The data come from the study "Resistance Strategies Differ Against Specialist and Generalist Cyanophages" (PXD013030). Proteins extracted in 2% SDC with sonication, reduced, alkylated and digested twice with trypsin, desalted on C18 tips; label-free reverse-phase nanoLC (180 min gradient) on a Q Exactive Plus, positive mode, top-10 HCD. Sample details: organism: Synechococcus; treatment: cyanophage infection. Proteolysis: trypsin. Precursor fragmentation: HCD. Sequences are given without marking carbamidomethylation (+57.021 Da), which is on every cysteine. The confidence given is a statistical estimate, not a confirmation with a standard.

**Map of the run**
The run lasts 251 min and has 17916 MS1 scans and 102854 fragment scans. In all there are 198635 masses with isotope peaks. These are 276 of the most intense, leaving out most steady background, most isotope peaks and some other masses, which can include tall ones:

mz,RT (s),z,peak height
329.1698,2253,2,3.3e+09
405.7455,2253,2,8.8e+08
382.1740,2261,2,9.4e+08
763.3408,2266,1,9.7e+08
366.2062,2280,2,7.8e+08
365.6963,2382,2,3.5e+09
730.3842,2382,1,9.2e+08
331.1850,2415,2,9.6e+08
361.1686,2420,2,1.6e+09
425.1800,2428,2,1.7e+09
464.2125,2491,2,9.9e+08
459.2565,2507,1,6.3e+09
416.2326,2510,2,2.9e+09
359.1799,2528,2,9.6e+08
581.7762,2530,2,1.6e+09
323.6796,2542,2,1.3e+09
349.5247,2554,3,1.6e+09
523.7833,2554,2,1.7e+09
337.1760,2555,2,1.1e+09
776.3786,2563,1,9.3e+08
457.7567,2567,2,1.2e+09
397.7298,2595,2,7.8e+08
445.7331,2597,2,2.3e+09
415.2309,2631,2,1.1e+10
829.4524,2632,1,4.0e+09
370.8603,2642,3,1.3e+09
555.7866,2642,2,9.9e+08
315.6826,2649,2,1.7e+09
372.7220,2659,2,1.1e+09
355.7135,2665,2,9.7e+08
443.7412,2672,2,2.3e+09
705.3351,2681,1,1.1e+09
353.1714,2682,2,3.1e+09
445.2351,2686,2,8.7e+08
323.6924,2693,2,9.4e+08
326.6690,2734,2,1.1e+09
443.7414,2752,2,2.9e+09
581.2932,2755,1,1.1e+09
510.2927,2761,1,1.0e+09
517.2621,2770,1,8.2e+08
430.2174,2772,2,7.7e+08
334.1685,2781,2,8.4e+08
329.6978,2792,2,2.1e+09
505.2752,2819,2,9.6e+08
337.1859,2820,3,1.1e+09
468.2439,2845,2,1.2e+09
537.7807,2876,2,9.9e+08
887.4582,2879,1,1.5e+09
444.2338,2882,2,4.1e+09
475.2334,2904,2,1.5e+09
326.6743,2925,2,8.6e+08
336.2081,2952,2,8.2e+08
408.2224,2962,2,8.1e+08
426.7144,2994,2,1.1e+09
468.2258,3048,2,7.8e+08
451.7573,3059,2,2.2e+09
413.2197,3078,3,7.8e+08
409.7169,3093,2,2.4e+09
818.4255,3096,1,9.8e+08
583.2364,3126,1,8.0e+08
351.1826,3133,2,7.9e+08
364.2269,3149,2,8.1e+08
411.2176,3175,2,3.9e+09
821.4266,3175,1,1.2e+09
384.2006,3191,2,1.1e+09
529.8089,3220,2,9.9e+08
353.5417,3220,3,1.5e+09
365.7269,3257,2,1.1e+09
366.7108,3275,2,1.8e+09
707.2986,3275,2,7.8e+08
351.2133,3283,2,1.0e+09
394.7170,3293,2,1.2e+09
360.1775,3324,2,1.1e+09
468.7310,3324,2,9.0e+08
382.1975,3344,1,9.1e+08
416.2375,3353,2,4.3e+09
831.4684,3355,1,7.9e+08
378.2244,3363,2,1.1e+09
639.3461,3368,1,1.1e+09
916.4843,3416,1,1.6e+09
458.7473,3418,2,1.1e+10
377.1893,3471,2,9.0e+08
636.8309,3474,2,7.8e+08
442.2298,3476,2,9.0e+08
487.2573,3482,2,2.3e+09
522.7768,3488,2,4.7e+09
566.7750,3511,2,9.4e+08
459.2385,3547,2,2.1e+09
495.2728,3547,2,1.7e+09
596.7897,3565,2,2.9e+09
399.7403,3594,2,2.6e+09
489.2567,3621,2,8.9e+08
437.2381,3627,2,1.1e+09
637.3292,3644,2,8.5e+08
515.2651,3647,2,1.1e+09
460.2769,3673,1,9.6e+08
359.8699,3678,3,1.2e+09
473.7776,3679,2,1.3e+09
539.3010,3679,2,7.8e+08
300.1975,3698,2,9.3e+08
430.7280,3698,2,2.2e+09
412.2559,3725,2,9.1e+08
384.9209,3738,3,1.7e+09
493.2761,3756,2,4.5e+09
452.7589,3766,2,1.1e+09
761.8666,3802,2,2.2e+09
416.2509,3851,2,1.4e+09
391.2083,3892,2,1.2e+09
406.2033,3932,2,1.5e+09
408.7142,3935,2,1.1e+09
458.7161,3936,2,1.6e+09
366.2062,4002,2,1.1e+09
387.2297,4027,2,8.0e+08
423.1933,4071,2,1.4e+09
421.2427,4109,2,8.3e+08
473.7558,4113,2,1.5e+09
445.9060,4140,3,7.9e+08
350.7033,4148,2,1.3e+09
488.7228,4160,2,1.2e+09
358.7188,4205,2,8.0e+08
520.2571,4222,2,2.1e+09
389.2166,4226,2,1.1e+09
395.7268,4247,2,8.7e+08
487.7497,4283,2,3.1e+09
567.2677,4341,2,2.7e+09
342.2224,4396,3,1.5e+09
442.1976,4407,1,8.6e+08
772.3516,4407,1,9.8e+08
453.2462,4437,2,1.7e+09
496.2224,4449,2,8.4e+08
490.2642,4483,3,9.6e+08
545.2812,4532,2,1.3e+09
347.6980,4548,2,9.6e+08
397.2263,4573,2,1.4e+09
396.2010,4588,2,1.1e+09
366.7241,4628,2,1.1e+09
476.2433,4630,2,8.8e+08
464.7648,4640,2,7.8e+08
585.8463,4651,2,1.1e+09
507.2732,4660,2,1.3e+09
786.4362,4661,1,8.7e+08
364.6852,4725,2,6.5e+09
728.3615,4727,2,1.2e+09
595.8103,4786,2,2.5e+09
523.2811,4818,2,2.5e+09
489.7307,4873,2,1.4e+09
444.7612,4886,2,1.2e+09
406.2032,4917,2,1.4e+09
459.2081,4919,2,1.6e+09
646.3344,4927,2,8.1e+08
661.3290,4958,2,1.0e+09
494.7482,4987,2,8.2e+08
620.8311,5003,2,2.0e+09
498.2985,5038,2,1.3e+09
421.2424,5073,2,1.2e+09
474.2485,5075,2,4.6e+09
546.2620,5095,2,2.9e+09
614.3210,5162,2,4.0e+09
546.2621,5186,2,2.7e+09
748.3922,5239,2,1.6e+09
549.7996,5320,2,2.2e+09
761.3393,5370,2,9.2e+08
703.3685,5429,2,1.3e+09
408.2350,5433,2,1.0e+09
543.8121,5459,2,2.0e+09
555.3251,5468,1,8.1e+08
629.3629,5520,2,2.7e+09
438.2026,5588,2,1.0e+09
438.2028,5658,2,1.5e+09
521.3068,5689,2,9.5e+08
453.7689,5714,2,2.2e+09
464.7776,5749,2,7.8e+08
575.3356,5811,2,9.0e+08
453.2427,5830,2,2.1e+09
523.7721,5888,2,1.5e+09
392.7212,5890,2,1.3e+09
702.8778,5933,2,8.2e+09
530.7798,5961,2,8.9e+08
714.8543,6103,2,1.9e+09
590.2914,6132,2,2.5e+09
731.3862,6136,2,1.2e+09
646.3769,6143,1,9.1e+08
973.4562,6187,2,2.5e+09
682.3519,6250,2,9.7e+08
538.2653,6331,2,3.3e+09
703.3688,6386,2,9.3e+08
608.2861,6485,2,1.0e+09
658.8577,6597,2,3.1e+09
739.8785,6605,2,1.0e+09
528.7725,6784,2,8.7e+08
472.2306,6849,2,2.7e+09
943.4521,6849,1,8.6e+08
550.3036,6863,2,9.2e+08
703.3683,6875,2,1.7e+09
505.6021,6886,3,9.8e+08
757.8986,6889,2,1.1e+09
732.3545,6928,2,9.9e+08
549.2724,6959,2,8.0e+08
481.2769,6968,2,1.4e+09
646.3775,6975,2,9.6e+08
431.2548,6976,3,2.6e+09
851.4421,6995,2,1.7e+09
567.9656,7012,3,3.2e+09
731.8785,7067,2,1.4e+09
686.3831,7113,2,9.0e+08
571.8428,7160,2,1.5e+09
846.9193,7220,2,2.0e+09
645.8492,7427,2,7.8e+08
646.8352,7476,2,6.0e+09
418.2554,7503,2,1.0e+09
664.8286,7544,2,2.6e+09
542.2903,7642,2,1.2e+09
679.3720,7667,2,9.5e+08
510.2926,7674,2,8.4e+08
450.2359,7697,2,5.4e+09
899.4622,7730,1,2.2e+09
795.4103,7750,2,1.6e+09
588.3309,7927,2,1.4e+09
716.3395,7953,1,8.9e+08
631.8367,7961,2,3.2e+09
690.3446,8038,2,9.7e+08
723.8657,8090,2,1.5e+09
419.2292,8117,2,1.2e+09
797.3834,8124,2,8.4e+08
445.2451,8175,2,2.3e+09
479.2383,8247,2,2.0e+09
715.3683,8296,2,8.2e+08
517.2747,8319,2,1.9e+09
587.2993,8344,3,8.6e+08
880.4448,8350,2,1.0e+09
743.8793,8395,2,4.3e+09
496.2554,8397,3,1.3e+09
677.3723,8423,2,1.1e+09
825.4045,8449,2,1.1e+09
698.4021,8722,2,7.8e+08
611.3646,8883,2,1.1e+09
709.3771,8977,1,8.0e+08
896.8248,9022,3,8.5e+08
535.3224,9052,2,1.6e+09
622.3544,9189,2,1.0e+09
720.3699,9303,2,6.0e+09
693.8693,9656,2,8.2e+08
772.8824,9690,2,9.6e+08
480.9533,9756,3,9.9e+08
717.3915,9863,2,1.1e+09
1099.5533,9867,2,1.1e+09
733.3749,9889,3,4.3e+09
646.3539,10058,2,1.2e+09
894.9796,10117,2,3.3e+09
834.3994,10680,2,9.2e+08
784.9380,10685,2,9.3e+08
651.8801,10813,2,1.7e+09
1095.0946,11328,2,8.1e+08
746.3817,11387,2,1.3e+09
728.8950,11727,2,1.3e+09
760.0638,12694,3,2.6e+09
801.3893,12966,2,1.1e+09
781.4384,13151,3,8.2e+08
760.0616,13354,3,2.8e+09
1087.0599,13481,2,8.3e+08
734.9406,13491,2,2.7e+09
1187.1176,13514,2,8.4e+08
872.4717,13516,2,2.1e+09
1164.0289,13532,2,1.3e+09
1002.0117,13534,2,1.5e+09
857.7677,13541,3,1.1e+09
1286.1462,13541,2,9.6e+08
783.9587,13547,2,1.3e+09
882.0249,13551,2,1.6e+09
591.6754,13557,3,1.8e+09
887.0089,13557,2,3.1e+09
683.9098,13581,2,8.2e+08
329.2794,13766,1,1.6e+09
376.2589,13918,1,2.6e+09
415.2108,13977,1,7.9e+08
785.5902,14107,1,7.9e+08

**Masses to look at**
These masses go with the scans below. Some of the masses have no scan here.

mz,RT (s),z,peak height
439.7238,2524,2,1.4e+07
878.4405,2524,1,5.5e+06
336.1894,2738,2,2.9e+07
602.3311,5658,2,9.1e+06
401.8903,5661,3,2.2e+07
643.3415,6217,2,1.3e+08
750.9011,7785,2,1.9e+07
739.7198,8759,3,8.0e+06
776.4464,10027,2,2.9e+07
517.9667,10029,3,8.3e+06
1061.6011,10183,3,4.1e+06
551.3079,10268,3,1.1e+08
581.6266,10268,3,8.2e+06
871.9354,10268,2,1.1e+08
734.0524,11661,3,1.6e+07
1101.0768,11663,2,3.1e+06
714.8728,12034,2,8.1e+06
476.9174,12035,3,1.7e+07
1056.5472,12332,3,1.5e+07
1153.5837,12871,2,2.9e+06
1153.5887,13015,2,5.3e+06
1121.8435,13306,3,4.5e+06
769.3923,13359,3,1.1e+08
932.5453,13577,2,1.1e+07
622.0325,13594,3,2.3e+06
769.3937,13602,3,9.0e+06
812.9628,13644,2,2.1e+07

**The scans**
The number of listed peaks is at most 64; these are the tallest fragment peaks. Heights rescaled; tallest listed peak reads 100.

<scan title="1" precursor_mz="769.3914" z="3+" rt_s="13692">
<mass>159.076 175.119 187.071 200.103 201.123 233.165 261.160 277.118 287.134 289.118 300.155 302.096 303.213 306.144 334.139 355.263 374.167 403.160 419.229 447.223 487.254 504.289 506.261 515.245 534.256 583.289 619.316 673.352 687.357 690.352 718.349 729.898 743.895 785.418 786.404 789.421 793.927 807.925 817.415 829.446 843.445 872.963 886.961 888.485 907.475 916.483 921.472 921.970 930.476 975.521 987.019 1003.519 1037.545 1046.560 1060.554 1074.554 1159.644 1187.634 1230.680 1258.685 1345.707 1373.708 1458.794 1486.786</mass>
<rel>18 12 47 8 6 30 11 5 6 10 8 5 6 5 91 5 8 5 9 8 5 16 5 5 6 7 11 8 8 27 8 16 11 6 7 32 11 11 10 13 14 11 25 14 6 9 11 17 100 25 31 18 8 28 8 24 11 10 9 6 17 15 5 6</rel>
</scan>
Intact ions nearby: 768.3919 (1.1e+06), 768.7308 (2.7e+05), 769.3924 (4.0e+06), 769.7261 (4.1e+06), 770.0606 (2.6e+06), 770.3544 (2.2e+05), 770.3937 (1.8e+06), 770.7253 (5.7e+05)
Leading candidate: GEFLSPGQIDALGAM[+15.9949]VAESNKR (prob. 25%); alternatively GEFLSP[+15.9949]GQIDALGAMVAESNKR (prob. 10%); alternatively anything else (prob. 65%)
Identified fragments for the first candidate: 175.12: y1; 303.21: y2; 504.29: y4; 930.48: y18^2; 987.02: y19^2; 187.07: b2; 334.14: b3; 447.22: b4; 534.26: b5; 786.40: y7-NH3; 159.08: a2; 306.14: a3; 419.23: a4; 506.26: a5; 201.12: internal LS; 233.17: internal FL-CO; 261.16: internal FL; 277.12: internal EF; 300.16: internal IDA

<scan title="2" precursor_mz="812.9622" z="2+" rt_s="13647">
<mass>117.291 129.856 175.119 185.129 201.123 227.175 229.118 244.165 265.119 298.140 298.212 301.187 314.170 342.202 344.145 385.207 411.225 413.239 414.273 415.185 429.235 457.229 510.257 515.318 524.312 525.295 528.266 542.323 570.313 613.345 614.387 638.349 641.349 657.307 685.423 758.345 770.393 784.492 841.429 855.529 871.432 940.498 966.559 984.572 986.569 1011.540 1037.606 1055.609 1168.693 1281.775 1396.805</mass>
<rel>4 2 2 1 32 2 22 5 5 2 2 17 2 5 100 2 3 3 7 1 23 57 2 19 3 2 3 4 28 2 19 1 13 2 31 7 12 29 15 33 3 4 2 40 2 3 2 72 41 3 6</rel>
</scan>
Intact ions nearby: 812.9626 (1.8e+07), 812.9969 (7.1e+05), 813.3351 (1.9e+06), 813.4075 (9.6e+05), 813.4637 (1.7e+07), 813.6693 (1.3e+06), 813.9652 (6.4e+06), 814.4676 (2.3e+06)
Leading candidate: [+42.0106]-GIDILAESVAVTLGPK (prob. 40%); alternatively anything else (prob. 60%)
Identified fragments: 244.17: y2; 301.19: y3; 414.27: y4; 515.32: y5; 614.39: y6; 685.42: y7; 784.49: y8; 841.43: b8; 940.50: b9; 1011.54: b10; 185.13: a2; 298.21: internal ILA; 314.17: internal LAE; 342.20: internal IDI; 413.24: internal DILA

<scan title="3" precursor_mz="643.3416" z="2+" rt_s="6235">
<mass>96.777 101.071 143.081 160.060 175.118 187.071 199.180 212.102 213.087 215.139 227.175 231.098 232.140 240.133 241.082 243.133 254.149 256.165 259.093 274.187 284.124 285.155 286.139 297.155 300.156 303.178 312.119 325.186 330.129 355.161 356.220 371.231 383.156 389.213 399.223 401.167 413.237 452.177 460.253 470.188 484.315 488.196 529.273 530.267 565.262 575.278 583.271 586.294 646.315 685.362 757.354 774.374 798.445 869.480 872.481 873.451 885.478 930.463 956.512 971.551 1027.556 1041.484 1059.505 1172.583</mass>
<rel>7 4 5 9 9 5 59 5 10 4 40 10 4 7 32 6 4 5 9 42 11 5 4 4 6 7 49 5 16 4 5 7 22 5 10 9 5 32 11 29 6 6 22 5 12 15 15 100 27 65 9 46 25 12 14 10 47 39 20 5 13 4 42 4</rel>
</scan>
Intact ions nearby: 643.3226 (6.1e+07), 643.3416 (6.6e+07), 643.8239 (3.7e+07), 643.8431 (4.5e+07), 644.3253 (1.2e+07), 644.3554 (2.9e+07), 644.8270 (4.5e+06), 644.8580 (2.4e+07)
Leading candidate: ILEGVQADADVR (prob. 99%)
Identified fragments: 175.12: y1; 274.19: y2; 389.21: y3; 460.25: y4; 575.28: y5; 646.32: y6; 774.37: y7; 873.45: y8; 930.46: y9; 1059.51: y10; 1172.58: y11; 227.18: b2; 356.22: b3; 413.24: b4; 757.35: y7-NH3; 1041.48: y10-H2O; 199.18: a2; 285.16: internal GVQ; 286.14: internal EGV; 300.16: internal LEG; 399.22: internal LEGV; 401.17: internal DADV; 101.07: immonium Q

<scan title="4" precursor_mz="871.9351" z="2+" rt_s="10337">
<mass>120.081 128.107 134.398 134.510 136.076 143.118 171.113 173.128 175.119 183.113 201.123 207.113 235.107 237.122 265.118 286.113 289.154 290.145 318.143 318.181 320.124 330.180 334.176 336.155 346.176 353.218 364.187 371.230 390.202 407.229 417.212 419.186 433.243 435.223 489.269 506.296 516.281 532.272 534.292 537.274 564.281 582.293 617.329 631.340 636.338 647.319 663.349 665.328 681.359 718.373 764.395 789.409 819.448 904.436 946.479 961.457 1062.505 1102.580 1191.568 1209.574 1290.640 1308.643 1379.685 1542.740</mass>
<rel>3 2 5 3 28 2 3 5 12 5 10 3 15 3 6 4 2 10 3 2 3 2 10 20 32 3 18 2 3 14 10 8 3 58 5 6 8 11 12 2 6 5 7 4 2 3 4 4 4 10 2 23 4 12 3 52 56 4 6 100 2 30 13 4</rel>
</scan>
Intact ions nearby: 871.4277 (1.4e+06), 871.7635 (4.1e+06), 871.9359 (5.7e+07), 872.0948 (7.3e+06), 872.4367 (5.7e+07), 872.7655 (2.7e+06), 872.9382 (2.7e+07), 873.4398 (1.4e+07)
Leading candidate: VTYAVFTGDASVLEDR (prob. 99%)
Identified fragments: 175.12: y1; 290.15: y2; 419.19: y3; 532.27: y4; 631.34: y5; 718.37: y6; 789.41: y7; 904.44: y8; 961.46: y9; 1062.51: y10; 1209.57: y11; 1308.64: y12; 1379.69: y13; 1542.74: y14; 201.12: b2; 364.19: b3; 435.22: b4; 534.29: b5; 681.36: b6; 1191.57: y11-H2O; 1290.64: y12-H2O; 183.11: b2-H2O; 346.18: b3-H2O; 417.21: b4-H2O; 516.28: b5-H2O; 663.35: b6-H2O; 764.40: b7-H2O; 173.13: a2; 407.23: a4; 506.30: a5; 143.12: internal AV-CO; 171.11: internal AV; 207.11: internal YA-CO; 235.11: internal YA; 237.12: internal TY-CO; 265.12: internal TY; 318.14: internal TYA-H2O; 318.18: internal AVF; 334.18: internal YAV; 336.16: internal TYA; 371.23: internal ASVL; 120.08: immonium F; 136.08: immonium Y

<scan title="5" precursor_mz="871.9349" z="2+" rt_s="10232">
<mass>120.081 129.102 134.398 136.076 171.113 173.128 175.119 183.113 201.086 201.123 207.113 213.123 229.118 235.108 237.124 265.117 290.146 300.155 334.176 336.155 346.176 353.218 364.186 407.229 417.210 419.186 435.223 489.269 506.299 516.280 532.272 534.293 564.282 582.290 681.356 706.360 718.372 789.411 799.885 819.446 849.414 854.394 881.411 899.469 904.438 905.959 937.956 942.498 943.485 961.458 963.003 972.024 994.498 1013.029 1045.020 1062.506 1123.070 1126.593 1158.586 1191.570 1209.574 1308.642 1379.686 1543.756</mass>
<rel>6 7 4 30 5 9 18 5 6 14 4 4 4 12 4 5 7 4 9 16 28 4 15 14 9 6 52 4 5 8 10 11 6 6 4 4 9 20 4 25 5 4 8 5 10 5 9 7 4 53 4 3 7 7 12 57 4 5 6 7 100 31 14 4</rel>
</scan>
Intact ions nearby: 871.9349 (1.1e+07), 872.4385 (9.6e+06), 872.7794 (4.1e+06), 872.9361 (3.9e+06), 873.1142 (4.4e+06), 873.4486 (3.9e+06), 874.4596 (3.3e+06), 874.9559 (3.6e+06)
Same precursor as scan 4, but 2 min earlier. Recurring here: scan 4's y6, y7, y8, y9, y10, y11, y12 and y13.
Leading candidate: VTYAVFTGDASVLEDR (prob. 99%)
Identified fragments: 175.12: y1; 290.15: y2; 419.19: y3; 532.27: y4; 718.37: y6; 789.41: y7; 904.44: y8; 961.46: y9; 1062.51: y10; 1209.57: y11; 1308.64: y12; 1379.69: y13; 201.12: b2; 364.19: b3; 435.22: b4; 534.29: b5; 681.36: b6; 1191.57: y11-H2O; 183.11: b2-H2O; 346.18: b3-H2O; 417.21: b4-H2O; 516.28: b5-H2O; 173.13: a2; 407.23: a4; 506.30: a5; 171.11: internal AV; 207.11: internal YA-CO; 235.11: internal YA; 237.12: internal TY-CO; 265.12: internal TY; 334.18: internal YAV; 336.16: internal TYA; 120.08: immonium F; 136.08: immonium Y

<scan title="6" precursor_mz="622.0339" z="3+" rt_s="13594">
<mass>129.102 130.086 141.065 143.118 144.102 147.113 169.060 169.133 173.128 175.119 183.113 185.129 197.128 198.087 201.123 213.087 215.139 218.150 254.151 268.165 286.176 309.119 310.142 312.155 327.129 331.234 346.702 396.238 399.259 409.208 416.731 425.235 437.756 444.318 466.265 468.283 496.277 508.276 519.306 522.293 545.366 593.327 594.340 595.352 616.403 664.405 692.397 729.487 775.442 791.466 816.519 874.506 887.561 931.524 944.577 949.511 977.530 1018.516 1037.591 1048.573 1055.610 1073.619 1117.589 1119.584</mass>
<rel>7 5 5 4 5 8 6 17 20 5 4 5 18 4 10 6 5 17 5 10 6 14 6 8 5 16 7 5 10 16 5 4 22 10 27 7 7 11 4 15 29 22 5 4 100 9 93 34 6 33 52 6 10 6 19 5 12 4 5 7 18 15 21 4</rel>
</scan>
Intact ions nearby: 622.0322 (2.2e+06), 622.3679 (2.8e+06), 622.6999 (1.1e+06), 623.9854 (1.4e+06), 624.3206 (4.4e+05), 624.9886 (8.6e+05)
Leading candidate: VPPDVLAVT[+27.9949]GASLATLLAK (prob. 90%)
Identified fragments: 147.11: y1; 218.15: y2; 331.23: y3; 444.32: y4; 545.37: y5; 616.40: y6; 729.49: y7; 816.52: y8; 887.56: y9; 944.58: y10; 1073.62: y11; 197.13: b2; 409.21: b4; 508.28: b5; 692.40: b7; 791.47: b8; 977.53: b10; 1048.57: b11; 129.10: y1-H2O; 130.09: y1-NH3; 201.12: y2-NH3; 1055.61: y11-H2O; 1117.59: b12-H2O; 169.13: a2; 664.41: a7; 185.13: internal LA; 213.09: internal PD; 215.14: internal TL; 268.17: internal LAT-H2O; 286.18: internal LAT; 310.14: internal PPD; 312.16: internal PDV; 399.26: internal LATL; 496.28: internal PDVLA; 522.29: internal PPDVL; 593.33: internal PPDVLA

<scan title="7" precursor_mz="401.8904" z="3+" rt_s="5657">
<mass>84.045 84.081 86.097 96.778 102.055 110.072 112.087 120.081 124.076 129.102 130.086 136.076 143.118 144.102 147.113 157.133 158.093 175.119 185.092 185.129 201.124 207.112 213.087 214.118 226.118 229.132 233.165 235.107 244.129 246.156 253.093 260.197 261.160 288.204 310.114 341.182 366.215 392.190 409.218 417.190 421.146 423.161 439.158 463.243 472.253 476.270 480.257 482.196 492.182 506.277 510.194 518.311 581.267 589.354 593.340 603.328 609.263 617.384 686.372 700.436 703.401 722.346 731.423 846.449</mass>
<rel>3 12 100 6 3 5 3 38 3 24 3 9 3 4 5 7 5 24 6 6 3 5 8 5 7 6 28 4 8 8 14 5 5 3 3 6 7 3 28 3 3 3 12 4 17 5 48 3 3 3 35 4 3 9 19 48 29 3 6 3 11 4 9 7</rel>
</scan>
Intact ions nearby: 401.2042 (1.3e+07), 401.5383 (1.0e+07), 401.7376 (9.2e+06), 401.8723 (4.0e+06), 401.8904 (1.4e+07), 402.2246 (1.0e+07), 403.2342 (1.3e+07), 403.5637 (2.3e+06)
Leading candidate: IFPDKPVTMR (prob. 99%)
Identified fragments: 175.12: y1; 506.28: y4; 603.33: y5; 731.42: y6; 366.22: y6^2; 846.45: y7; 472.25: y8^2; 261.16: b2; 158.09: y1-NH3; 341.18: b6-NH3^2; 233.17: a2; 185.09: internal PD-CO; 201.12: internal VT; 213.09: internal PD; 244.13: internal DK; 84.08: immonium K-NH3; 86.10: immonium L/I; 112.09: immonium R-NH3; 120.08: immonium F

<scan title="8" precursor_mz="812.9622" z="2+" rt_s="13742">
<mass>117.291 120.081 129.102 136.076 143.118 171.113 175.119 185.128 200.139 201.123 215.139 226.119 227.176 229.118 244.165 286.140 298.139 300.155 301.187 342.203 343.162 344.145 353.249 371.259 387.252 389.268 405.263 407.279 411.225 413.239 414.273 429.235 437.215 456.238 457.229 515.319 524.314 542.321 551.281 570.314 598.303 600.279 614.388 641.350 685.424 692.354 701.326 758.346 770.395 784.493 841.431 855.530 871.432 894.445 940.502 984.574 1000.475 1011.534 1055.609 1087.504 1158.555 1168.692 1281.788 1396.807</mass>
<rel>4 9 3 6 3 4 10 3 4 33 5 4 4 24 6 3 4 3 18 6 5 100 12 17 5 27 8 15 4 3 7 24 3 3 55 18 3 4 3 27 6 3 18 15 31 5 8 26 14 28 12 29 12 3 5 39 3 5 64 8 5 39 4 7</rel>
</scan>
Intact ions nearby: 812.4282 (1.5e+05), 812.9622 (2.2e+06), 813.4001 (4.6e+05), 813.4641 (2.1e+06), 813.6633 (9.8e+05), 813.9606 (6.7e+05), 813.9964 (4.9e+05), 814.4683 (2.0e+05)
Leading candidate: unknown

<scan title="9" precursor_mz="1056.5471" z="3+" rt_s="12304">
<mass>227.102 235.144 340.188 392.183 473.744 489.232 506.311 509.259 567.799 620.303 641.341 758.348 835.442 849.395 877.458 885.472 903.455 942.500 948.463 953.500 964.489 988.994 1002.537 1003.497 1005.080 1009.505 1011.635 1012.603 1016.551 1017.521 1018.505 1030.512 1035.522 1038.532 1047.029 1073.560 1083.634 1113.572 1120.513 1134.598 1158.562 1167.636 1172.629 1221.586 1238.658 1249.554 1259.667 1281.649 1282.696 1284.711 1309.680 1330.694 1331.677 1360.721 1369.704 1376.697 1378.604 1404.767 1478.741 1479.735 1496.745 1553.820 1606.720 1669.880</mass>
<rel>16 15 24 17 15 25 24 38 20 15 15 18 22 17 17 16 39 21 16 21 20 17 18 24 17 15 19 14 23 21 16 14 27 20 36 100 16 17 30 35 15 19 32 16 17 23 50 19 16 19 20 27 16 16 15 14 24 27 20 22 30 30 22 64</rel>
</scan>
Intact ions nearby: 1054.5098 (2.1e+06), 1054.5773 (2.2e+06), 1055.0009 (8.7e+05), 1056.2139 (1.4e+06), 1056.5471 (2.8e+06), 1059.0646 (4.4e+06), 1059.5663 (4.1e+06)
Leading candidate: QVNHDLVASAVFSQPELAGVGLSEETAIER isolated at M+1 (prob. 50%); alternatively anything else (prob. 50%)
Identified fragments: 1331.68: y13; 877.46: b8; 964.49: b9; 1035.52: b10; 1134.60: b11; 567.80: b11^2; 1281.65: b12; 641.34: b12^2; 1496.75: b14; 1030.51: y9-NH3; 473.74: b9-H2O^2; 1017.52: b10-H2O; 1018.51: b10-NH3; 509.26: b10-H2O^2; 1478.74: b14-H2O; 1479.74: b14-NH3; 340.19: internal PEL

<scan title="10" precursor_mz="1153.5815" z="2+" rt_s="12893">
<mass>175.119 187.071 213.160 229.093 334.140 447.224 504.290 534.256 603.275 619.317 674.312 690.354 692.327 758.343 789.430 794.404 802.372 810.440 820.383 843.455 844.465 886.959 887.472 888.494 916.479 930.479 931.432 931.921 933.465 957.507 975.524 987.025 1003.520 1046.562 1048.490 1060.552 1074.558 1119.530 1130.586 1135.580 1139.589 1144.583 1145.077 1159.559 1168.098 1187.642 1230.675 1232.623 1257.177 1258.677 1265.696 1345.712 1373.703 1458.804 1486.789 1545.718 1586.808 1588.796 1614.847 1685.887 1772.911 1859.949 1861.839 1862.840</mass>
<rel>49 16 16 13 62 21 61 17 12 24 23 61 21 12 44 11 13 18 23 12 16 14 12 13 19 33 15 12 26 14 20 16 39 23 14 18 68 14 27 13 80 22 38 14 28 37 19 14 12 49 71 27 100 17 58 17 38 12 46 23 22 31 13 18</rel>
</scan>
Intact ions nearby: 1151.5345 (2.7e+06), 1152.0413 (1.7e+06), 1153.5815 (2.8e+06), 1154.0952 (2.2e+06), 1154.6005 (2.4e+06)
Leading candidate: GEFLSPGQIDALGAM[+15.9949]VAESNKR (prob. 30%); alternatively GEFLSP[+15.9949]GQIDALGAMVAESNKR (prob. 5%); alternatively anything else (prob. 65%)
Identified fragments for the first candidate: 175.12: y1; 504.29: y4; 1772.91: y17; 886.96: y17^2; 1859.95: y18; 930.48: y18^2; 987.03: y19^2; 1060.55: y20^2; 187.07: b2; 334.14: b3; 447.22: b4; 534.26: b5; 1144.58: prec-H2O^2; 1145.08: prec-NH3^2

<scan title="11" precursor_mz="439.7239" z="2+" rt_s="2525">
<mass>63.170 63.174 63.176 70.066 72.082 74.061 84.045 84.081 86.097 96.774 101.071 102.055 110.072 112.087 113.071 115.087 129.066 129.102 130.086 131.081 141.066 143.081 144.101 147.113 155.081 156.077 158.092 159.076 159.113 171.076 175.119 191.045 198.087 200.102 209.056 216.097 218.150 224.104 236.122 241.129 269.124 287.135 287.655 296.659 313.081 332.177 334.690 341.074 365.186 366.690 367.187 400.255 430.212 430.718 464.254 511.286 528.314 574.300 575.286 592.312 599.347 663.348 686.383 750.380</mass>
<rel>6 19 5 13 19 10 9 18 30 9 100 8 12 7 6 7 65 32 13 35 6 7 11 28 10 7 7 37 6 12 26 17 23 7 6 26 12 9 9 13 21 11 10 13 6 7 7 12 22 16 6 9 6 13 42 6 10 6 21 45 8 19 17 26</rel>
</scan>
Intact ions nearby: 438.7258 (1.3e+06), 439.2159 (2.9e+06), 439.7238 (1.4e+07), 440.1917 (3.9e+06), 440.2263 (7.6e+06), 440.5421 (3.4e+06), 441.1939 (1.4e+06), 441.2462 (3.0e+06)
Leading candidate: GASAQVM[+15.9949]AK (prob. 99%)
Identified fragments: 147.11: y1; 218.15: y2; 365.19: y3; 464.25: y4; 592.31: y5; 296.66: y5^2; 663.35: y6; 332.18: y6^2; 750.38: y7; 129.07: b2; 216.10: b3; 287.14: b4; 129.10: y1-H2O; 130.09: y1-NH3; 400.26: y4-CH4SO; 528.31: y5-CH4SO; 575.29: y5-NH3; 599.35: y6-CH4SO; 686.38: y7-CH4SO; 366.69: y7-H2O^2; 198.09: b3-H2O; 269.12: b4-H2O; 101.07: a2; 430.72: prec-H2O^2; 131.08: internal AS-CO; 141.07: internal AS-H2O; 159.08: internal AS; 200.10: internal AQ; 72.08: immonium V; 84.05: immonium Q-NH3; 84.08: immonium K-NH3

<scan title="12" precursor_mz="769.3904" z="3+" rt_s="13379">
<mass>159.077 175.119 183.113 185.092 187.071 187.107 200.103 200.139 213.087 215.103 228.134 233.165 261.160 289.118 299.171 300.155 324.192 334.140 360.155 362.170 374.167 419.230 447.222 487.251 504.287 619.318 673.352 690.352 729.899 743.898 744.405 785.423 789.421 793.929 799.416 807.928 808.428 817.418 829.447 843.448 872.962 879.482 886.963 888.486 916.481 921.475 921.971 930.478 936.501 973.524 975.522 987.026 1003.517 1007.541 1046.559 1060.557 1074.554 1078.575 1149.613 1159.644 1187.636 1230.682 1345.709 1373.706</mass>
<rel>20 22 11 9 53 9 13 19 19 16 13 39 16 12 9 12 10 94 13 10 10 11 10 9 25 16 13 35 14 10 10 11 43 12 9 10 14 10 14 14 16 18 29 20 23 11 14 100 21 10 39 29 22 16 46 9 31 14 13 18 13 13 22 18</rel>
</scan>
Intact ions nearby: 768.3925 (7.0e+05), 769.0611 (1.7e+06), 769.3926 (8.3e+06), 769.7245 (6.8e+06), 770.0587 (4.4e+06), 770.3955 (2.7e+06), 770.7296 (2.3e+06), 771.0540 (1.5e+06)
Leading candidate: GEFLSPGQIDALGAM[+15.9949]VAESNKR (prob. 30%); alternatively GEFLSP[+15.9949]GQIDALGAMVAESNKR (prob. 10%); alternatively anything else (prob. 60%)
Identified fragments for the first candidate: 175.12: y1; 504.29: y4; 886.96: y17^2; 930.48: y18^2; 987.03: y19^2; 1060.56: y20^2; 187.07: b2; 334.14: b3; 447.22: b4; 785.42: y7-H2O; 1003.52: y9-H2O; 921.48: y18-H2O^2; 921.97: y18-NH3^2; 159.08: a2; 419.23: a4; 299.17: internal GQI; 300.16: internal IDA

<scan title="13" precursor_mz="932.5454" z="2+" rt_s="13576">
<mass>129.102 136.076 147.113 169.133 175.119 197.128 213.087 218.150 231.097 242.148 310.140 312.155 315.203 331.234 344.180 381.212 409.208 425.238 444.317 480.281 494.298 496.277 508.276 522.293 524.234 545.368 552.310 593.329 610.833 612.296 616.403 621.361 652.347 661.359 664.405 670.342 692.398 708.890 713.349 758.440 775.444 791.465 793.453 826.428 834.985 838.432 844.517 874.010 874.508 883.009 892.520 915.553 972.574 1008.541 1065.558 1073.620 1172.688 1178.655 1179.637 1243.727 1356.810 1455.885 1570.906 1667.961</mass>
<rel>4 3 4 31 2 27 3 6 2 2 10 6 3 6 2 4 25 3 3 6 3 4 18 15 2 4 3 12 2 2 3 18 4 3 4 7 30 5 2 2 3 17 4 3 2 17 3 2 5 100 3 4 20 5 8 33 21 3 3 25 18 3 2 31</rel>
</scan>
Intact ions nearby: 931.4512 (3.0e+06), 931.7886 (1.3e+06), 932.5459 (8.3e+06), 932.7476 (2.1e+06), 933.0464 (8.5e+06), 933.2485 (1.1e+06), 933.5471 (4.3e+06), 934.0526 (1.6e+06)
The same neutral mass as scan 6, in a different charge state and at about the same time. A modification may sit on another residue here, which would move the fragments between the two sites. The peaks in common include scan 6's b8, y1, y2, y3, y4, y5, y6 and y11.
Leading candidate: VPPDVLAVTGAS[+27.9949]LATLLAK (prob. 85%); alternatively anything else (prob. 15%)
Identified fragments: 147.11: y1; 218.15: y2; 331.23: y3; 444.32: y4; 545.37: y5; 616.40: y6; 844.52: y8; 915.55: y9; 972.57: y10; 1073.62: y11; 1172.69: y12; 1243.73: y13; 1356.81: y14; 1455.89: y15; 1570.91: y16; 1667.96: y17; 883.01: y18^2; 197.13: b2; 409.21: b4; 508.28: b5; 621.36: b6; 692.40: b7; 791.47: b8; 892.52: b9; 129.10: y1-H2O; 874.01: y18-H2O^2; 874.51: b9-H2O; 169.13: a2; 381.21: a4; 480.28: a5; 664.41: a7; 213.09: internal PD; 310.14: internal PPD; 312.16: internal PDV; 425.24: internal PDVL; 496.28: internal PDVLA; 522.29: internal PPDVL; 593.33: internal PPDVLA

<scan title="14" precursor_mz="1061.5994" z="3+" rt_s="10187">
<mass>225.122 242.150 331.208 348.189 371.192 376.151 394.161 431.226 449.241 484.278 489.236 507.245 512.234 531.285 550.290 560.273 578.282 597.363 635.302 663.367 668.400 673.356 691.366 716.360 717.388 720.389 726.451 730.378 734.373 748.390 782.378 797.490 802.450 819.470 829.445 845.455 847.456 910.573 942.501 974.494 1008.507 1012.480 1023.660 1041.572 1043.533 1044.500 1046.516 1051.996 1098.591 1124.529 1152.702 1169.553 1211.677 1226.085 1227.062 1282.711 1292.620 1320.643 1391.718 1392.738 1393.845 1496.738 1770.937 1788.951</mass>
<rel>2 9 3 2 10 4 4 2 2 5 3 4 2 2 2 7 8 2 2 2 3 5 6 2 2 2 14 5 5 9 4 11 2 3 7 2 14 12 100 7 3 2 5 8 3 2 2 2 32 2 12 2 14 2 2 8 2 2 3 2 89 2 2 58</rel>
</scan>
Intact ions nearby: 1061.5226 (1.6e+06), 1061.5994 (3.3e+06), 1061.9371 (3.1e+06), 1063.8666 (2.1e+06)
Leading candidate: ETYLALGVPGASVAEGVRLIKGAAIELVLDR isolated at M+2 (prob. 90%)
Identified fragments: 394.16: b3; 507.25: b4; 578.28: b5; 691.37: b6; 748.39: b7; 847.46: b8; 1770.94: b18; 1393.85: y13-NH3; 376.15: b3-H2O; 489.24: b4-H2O; 560.27: b5-H2O; 673.36: b6-H2O; 730.38: b7-H2O; 829.45: b8-H2O; 550.29: a5; 663.37: a6; 720.39: a7; 242.15: internal ALG; 348.19: internal YLA; 449.24: internal TYLA

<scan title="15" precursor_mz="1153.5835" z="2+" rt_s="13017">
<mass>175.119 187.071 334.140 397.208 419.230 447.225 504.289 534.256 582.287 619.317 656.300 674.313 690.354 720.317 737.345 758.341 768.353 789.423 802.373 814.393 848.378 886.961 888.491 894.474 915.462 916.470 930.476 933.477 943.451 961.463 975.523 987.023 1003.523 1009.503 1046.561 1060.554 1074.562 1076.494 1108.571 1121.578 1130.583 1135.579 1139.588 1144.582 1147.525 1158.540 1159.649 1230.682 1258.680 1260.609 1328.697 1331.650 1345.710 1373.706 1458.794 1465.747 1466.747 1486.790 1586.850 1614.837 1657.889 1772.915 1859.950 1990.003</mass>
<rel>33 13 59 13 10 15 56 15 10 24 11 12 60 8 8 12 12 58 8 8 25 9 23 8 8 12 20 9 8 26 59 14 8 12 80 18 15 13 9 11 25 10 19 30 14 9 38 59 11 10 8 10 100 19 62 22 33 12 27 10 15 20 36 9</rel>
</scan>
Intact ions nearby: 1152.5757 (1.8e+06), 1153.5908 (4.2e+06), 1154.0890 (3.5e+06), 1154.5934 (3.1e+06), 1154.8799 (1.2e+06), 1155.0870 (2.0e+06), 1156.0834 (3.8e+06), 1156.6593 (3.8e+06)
Leading candidate: GEFLSPGQIDALGAM[+15.9949]VAESNKR (prob. 25%); alternatively GEFLSP[+15.9949]GQIDALGAMVAESNKR (prob. 10%); alternatively anything else (prob. 65%)
Identified fragments for the first candidate: 175.12: y1; 504.29: y4; 1772.92: y17; 886.96: y17^2; 1859.95: y18; 930.48: y18^2; 987.02: y19^2; 1060.55: y20^2; 187.07: b2; 334.14: b3; 447.23: b4; 534.26: b5; 1003.52: y9-H2O; 419.23: a4; 1121.58: prec-CH4SO^2; 1144.58: prec-H2O^2; 582.29: internal PGQIDA

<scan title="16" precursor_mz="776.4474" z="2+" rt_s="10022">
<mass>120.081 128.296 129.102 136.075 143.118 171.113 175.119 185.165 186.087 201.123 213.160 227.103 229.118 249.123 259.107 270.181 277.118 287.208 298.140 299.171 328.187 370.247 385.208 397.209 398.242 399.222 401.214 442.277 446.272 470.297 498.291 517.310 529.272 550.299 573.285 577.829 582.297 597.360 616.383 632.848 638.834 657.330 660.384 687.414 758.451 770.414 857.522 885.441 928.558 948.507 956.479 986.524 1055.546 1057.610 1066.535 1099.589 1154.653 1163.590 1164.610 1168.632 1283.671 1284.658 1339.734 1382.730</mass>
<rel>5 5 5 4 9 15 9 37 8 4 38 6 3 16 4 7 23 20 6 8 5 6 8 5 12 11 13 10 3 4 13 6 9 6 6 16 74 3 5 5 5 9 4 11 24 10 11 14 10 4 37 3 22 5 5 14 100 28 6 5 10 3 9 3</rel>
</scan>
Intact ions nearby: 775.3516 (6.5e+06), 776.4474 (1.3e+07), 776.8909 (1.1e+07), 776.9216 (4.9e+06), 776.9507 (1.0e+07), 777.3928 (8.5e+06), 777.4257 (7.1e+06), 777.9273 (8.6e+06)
Leading candidate: VIGQPEAVAAVAASIR (prob. 99%)
Identified fragments: 175.12: y1; 446.27: y4; 517.31: y5; 616.38: y6; 687.41: y7; 758.45: y8; 857.52: y9; 928.56: y10; 1057.61: y11; 1154.65: y12; 577.83: y12^2; 1339.73: y14; 213.16: b2; 270.18: b3; 398.24: b4; 632.85: y13-H2O^2; 185.17: a2; 370.25: a4; 298.14: internal PEA; 299.17: internal IGQ; 397.21: internal PEAV

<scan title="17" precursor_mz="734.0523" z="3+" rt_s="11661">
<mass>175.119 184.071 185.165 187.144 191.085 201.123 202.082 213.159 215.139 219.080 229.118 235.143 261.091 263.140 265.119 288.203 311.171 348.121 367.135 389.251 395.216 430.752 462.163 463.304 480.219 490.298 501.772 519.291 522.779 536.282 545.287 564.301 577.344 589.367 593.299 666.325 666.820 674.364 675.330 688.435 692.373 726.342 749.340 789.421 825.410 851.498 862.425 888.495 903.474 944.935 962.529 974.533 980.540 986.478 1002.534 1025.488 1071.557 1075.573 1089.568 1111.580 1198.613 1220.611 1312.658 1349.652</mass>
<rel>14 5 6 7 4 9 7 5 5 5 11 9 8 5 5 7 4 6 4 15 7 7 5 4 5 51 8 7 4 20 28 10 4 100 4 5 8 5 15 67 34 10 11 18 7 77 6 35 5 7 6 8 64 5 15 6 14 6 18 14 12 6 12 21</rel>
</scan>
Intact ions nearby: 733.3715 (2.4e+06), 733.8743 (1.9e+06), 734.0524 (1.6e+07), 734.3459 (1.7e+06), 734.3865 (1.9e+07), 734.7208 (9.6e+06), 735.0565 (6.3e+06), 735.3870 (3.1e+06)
Leading candidate: VLLHNDPVNTMDYVVTTLR (prob. 99%)
Identified fragments: 175.12: y1; 288.20: y2; 389.25: y3; 490.30: y4; 589.37: y5; 688.44: y6; 851.50: y7; 1198.61: y10; 1312.66: y11; 213.16: b2; 463.30: b4; 577.34: b5; 692.37: b6; 789.42: b7; 395.22: b7^2; 888.50: b8; 1002.53: b9; 501.77: b9^2; 1349.65: b12; 675.33: b12^2; 674.36: b6-H2O; 666.33: b12-H2O^2; 666.82: b12-NH3^2; 185.17: a2; 187.14: internal TL-CO; 201.12: internal VT; 215.14: internal TL; 235.14: internal YV-CO; 263.14: internal YV; 311.17: internal PVN; 348.12: internal TMD; 367.14: internal HND; 462.16: internal NTMD; 480.22: internal LHND

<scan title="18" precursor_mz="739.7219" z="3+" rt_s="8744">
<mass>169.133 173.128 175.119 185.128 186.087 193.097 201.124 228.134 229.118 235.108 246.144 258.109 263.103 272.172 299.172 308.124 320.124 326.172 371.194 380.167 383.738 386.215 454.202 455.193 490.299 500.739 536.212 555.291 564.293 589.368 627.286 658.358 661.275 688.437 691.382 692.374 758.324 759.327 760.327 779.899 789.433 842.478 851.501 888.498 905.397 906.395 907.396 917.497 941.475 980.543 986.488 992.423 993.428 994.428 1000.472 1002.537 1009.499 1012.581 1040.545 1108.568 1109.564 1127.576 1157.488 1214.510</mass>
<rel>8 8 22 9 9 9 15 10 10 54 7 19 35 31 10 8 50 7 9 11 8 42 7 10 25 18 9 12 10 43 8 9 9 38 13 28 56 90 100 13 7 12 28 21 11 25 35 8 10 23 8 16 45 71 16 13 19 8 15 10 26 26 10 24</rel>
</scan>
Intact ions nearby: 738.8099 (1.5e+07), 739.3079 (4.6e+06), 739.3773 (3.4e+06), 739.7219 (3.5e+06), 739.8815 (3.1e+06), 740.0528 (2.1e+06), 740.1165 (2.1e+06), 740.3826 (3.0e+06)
Leading candidate: VLLHNDPVNTM[+15.9949]DYVVTTLR isolated at M+1 (prob. 99%)
Identified fragments: 175.12: y1; 490.30: y4; 589.37: y5; 688.44: y6; 851.50: y7; 692.37: b6; 789.43: b7; 888.50: b8; 1002.54: b9; 386.22: b7-H2O^2; 1108.57: prec^2

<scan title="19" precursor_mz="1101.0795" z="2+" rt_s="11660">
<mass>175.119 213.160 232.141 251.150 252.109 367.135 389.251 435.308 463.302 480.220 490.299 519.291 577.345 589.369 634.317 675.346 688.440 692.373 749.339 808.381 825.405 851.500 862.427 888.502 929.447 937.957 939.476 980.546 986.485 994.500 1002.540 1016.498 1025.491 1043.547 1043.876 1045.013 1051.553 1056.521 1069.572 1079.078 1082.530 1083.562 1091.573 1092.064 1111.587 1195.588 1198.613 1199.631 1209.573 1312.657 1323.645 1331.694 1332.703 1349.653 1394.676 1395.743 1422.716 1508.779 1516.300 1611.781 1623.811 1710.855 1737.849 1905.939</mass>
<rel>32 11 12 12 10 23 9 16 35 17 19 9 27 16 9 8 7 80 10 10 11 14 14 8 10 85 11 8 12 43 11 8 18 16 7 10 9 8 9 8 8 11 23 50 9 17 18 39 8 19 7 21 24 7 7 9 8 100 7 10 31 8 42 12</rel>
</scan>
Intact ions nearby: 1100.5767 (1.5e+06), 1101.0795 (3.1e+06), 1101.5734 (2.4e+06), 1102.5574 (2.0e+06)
Leading candidate: VLLHNDPVNTMDYVVTTLR isolated at M+1 (prob. 99%)
Identified fragments: 175.12: y1; 389.25: y3; 490.30: y4; 589.37: y5; 688.44: y6; 851.50: y7; 1198.61: y10; 1312.66: y11; 1508.78: y13; 1623.81: y14; 1737.85: y15; 937.96: y16^2; 994.50: y17^2; 213.16: b2; 463.30: b4; 577.35: b5; 692.37: b6; 888.50: b8; 1002.54: b9; 1349.65: b12; 1611.78: b14; 1710.86: b15; 929.45: y16-NH3^2; 675.35: b6-NH3; 435.31: a4; 1091.57: prec-H2O^2; 1092.06: prec-NH3^2; 251.15: internal LH; 252.11: internal HN; 367.14: internal HND; 480.22: internal LHND

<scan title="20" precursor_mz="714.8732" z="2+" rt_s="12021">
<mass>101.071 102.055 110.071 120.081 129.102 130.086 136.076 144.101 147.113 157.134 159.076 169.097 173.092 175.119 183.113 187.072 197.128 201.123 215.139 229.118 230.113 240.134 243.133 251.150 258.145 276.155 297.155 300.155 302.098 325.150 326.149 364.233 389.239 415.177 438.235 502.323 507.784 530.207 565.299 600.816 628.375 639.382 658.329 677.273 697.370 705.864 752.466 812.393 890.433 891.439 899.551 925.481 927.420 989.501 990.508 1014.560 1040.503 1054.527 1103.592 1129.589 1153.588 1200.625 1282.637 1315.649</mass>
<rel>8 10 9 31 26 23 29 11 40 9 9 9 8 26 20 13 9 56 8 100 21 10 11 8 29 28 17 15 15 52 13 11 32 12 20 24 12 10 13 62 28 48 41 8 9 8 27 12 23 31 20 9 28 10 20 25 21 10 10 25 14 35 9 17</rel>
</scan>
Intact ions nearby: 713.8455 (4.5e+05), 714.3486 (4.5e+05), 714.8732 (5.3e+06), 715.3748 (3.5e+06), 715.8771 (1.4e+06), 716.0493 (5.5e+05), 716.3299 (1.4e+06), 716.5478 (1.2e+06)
Leading candidate: LDADDFLHIIEK (prob. 99%)
Identified fragments: 147.11: y1; 276.16: y2; 389.24: y3; 502.32: y4; 639.38: y5; 752.47: y6; 1014.56: y8; 507.78: y8^2; 1129.59: y9; 565.30: y9^2; 1200.63: y10; 600.82: y10^2; 1315.65: y11; 658.33: y11^2; 229.12: b2; 300.16: b3; 415.18: b4; 530.21: b5; 677.27: b6; 927.42: b8; 1040.50: b9; 1153.59: b10; 1282.64: b11; 129.10: y1-H2O; 130.09: y1-NH3; 258.15: y2-H2O; 201.12: a2; 705.86: prec-H2O^2; 159.08: internal DA-CO; 187.07: internal DA; 215.14: internal IE-CO; 243.13: internal IE; 251.15: internal LH; 302.10: internal DAD; 364.23: internal LHI; 102.06: immonium E; 110.07: immonium H; 120.08: immonium F

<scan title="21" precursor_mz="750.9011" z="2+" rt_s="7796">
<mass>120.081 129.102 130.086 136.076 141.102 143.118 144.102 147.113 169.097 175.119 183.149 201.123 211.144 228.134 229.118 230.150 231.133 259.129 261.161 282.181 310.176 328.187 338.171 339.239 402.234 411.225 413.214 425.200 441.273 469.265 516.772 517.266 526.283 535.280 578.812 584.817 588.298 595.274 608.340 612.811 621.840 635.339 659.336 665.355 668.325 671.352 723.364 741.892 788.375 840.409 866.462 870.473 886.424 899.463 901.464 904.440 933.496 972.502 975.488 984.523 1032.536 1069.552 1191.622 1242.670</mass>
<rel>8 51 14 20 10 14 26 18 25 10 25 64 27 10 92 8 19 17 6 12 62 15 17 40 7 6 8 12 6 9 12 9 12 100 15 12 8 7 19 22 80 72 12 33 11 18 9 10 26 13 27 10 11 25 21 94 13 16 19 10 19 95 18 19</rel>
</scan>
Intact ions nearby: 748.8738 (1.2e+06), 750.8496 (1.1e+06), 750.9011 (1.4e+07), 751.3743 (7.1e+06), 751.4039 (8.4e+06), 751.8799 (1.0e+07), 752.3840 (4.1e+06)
Leading candidate: unidentified

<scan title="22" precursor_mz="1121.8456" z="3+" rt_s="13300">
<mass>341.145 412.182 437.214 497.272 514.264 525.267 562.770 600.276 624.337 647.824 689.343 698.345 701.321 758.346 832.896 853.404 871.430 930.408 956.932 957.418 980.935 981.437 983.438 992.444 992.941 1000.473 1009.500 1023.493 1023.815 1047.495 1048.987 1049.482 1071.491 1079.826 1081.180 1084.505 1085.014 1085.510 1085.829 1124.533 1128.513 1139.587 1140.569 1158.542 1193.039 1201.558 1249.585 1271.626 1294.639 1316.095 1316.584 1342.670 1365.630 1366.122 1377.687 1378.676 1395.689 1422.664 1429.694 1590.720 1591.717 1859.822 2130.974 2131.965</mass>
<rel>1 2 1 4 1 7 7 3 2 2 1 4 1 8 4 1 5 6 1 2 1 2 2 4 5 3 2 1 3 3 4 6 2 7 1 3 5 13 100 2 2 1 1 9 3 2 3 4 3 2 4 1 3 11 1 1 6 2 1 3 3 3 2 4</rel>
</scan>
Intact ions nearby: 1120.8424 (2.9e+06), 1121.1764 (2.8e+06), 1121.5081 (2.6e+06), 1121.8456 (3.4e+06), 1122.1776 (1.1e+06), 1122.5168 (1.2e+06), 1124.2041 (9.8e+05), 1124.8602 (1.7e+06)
Leading candidate: DAAIAIANDRN[+0.9840]GITQGDCSSLMSEIGTYFDR isolated at M+1 (prob. 50%); alternatively DAAIAIAN[+0.9840]DRNGITQGDCSSLMSEIGTYFDR isolated at M+1 (prob. 5%); alternatively anything else (prob. 45%)
Identified fragments for the first candidate: 437.21: y3; 600.28: y4; 701.32: y5; 758.35: y6; 871.43: y7; 1000.47: y8

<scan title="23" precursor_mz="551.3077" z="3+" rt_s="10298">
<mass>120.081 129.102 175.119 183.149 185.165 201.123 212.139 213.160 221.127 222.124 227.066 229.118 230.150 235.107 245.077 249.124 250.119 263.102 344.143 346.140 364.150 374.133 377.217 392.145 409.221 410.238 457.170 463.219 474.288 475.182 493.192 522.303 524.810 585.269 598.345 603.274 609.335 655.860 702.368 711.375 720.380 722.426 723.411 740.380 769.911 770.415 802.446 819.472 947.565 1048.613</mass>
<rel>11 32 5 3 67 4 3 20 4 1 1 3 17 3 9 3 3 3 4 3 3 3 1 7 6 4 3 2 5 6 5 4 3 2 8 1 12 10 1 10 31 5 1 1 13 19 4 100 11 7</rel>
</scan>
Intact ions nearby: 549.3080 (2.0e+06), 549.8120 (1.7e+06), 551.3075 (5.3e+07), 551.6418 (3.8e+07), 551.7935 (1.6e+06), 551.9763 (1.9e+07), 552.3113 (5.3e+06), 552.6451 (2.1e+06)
Leading candidate: IVEDFTKPLSLSFR (prob. 99%)
Identified fragments: 175.12: y1; 409.22: y3; 522.30: y4; 609.34: y5; 819.47: y7; 410.24: y7^2; 947.57: y8; 474.29: y8^2; 1048.61: y9; 524.81: y9^2; 598.35: y10^2; 655.86: y11^2; 720.38: y12^2; 769.91: y13^2; 213.16: b2; 802.45: y7-NH3; 711.38: y12-H2O^2; 185.17: a2; 201.12: internal LS; 212.14: internal TK-H2O; 221.13: internal FT-CO; 227.07: internal ED-H2O; 229.12: internal VE; 230.15: internal TK; 235.11: internal SF; 245.08: internal ED; 249.12: internal FT; 263.10: internal DF; 344.14: internal VED; 346.14: internal DFT-H2O; 364.15: internal DFT; 374.13: internal EDF-H2O; 377.22: internal FTK; 392.15: internal EDF; 493.19: internal EDFT; 120.08: immonium F; 770.42: y13^2 isotope

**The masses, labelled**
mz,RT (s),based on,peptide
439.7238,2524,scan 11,GASAQVM[+15.9949]AK
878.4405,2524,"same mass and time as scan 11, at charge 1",GASAQVM[+15.9949]AK
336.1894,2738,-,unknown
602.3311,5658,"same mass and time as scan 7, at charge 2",IFPDKPVTMR
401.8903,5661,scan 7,IFPDKPVTMR
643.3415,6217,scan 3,ILEGVQADADVR
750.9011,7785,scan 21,unknown
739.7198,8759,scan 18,VLLHNDPVNTM[+15.9949]DYVVTTLR isolated at M+1
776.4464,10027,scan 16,VIGQPEAVAAVAASIR
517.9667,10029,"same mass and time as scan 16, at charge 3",VIGQPEAVAAVAASIR
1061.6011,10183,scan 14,ETYLALGVPGASVAEGVRLIKGAAIELVLDR isolated at M+2
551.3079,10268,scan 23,IVEDFTKPLSLSFR
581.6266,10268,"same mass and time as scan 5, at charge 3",VTYAVFTGDASVLEDR
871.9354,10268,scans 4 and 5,VTYAVFTGDASVLEDR
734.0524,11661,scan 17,VLLHNDPVNTMDYVVTTLR
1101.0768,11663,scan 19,VLLHNDPVNTMDYVVTTLR isolated at M+1
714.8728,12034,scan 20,LDADDFLHIIEK
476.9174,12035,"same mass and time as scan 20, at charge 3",LDADDFLHIIEK
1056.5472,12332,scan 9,QVNHDLVASAVFSQPELAGVGLSEETAIER isolated at M+1 (only a guess)
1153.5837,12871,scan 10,GEFLSPGQIDALGAM[+15.9949]VAESNKR (only a guess)
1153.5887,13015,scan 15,GEFLSPGQIDALGAM[+15.9949]VAESNKR (only a guess)
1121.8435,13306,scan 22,DAAIAIANDRN[+0.9840]GITQGDCSSLMSEIGTYFDR isolated at M+1 (only a guess)
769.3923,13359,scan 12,GEFLSPGQIDALGAM[+15.9949]VAESNKR (only a guess)
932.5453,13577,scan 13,VPPDVLAVTGAS[+27.9949]LATLLAK
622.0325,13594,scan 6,VPPDVLAVT[+27.9949]GASLATLLAK
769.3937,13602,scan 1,GEFLSPGQIDALGAM[+15.9949]VAESNKR (only a guess)
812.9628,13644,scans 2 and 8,[+42.0106]-GIDILAESVAVTLGPK (only a guess)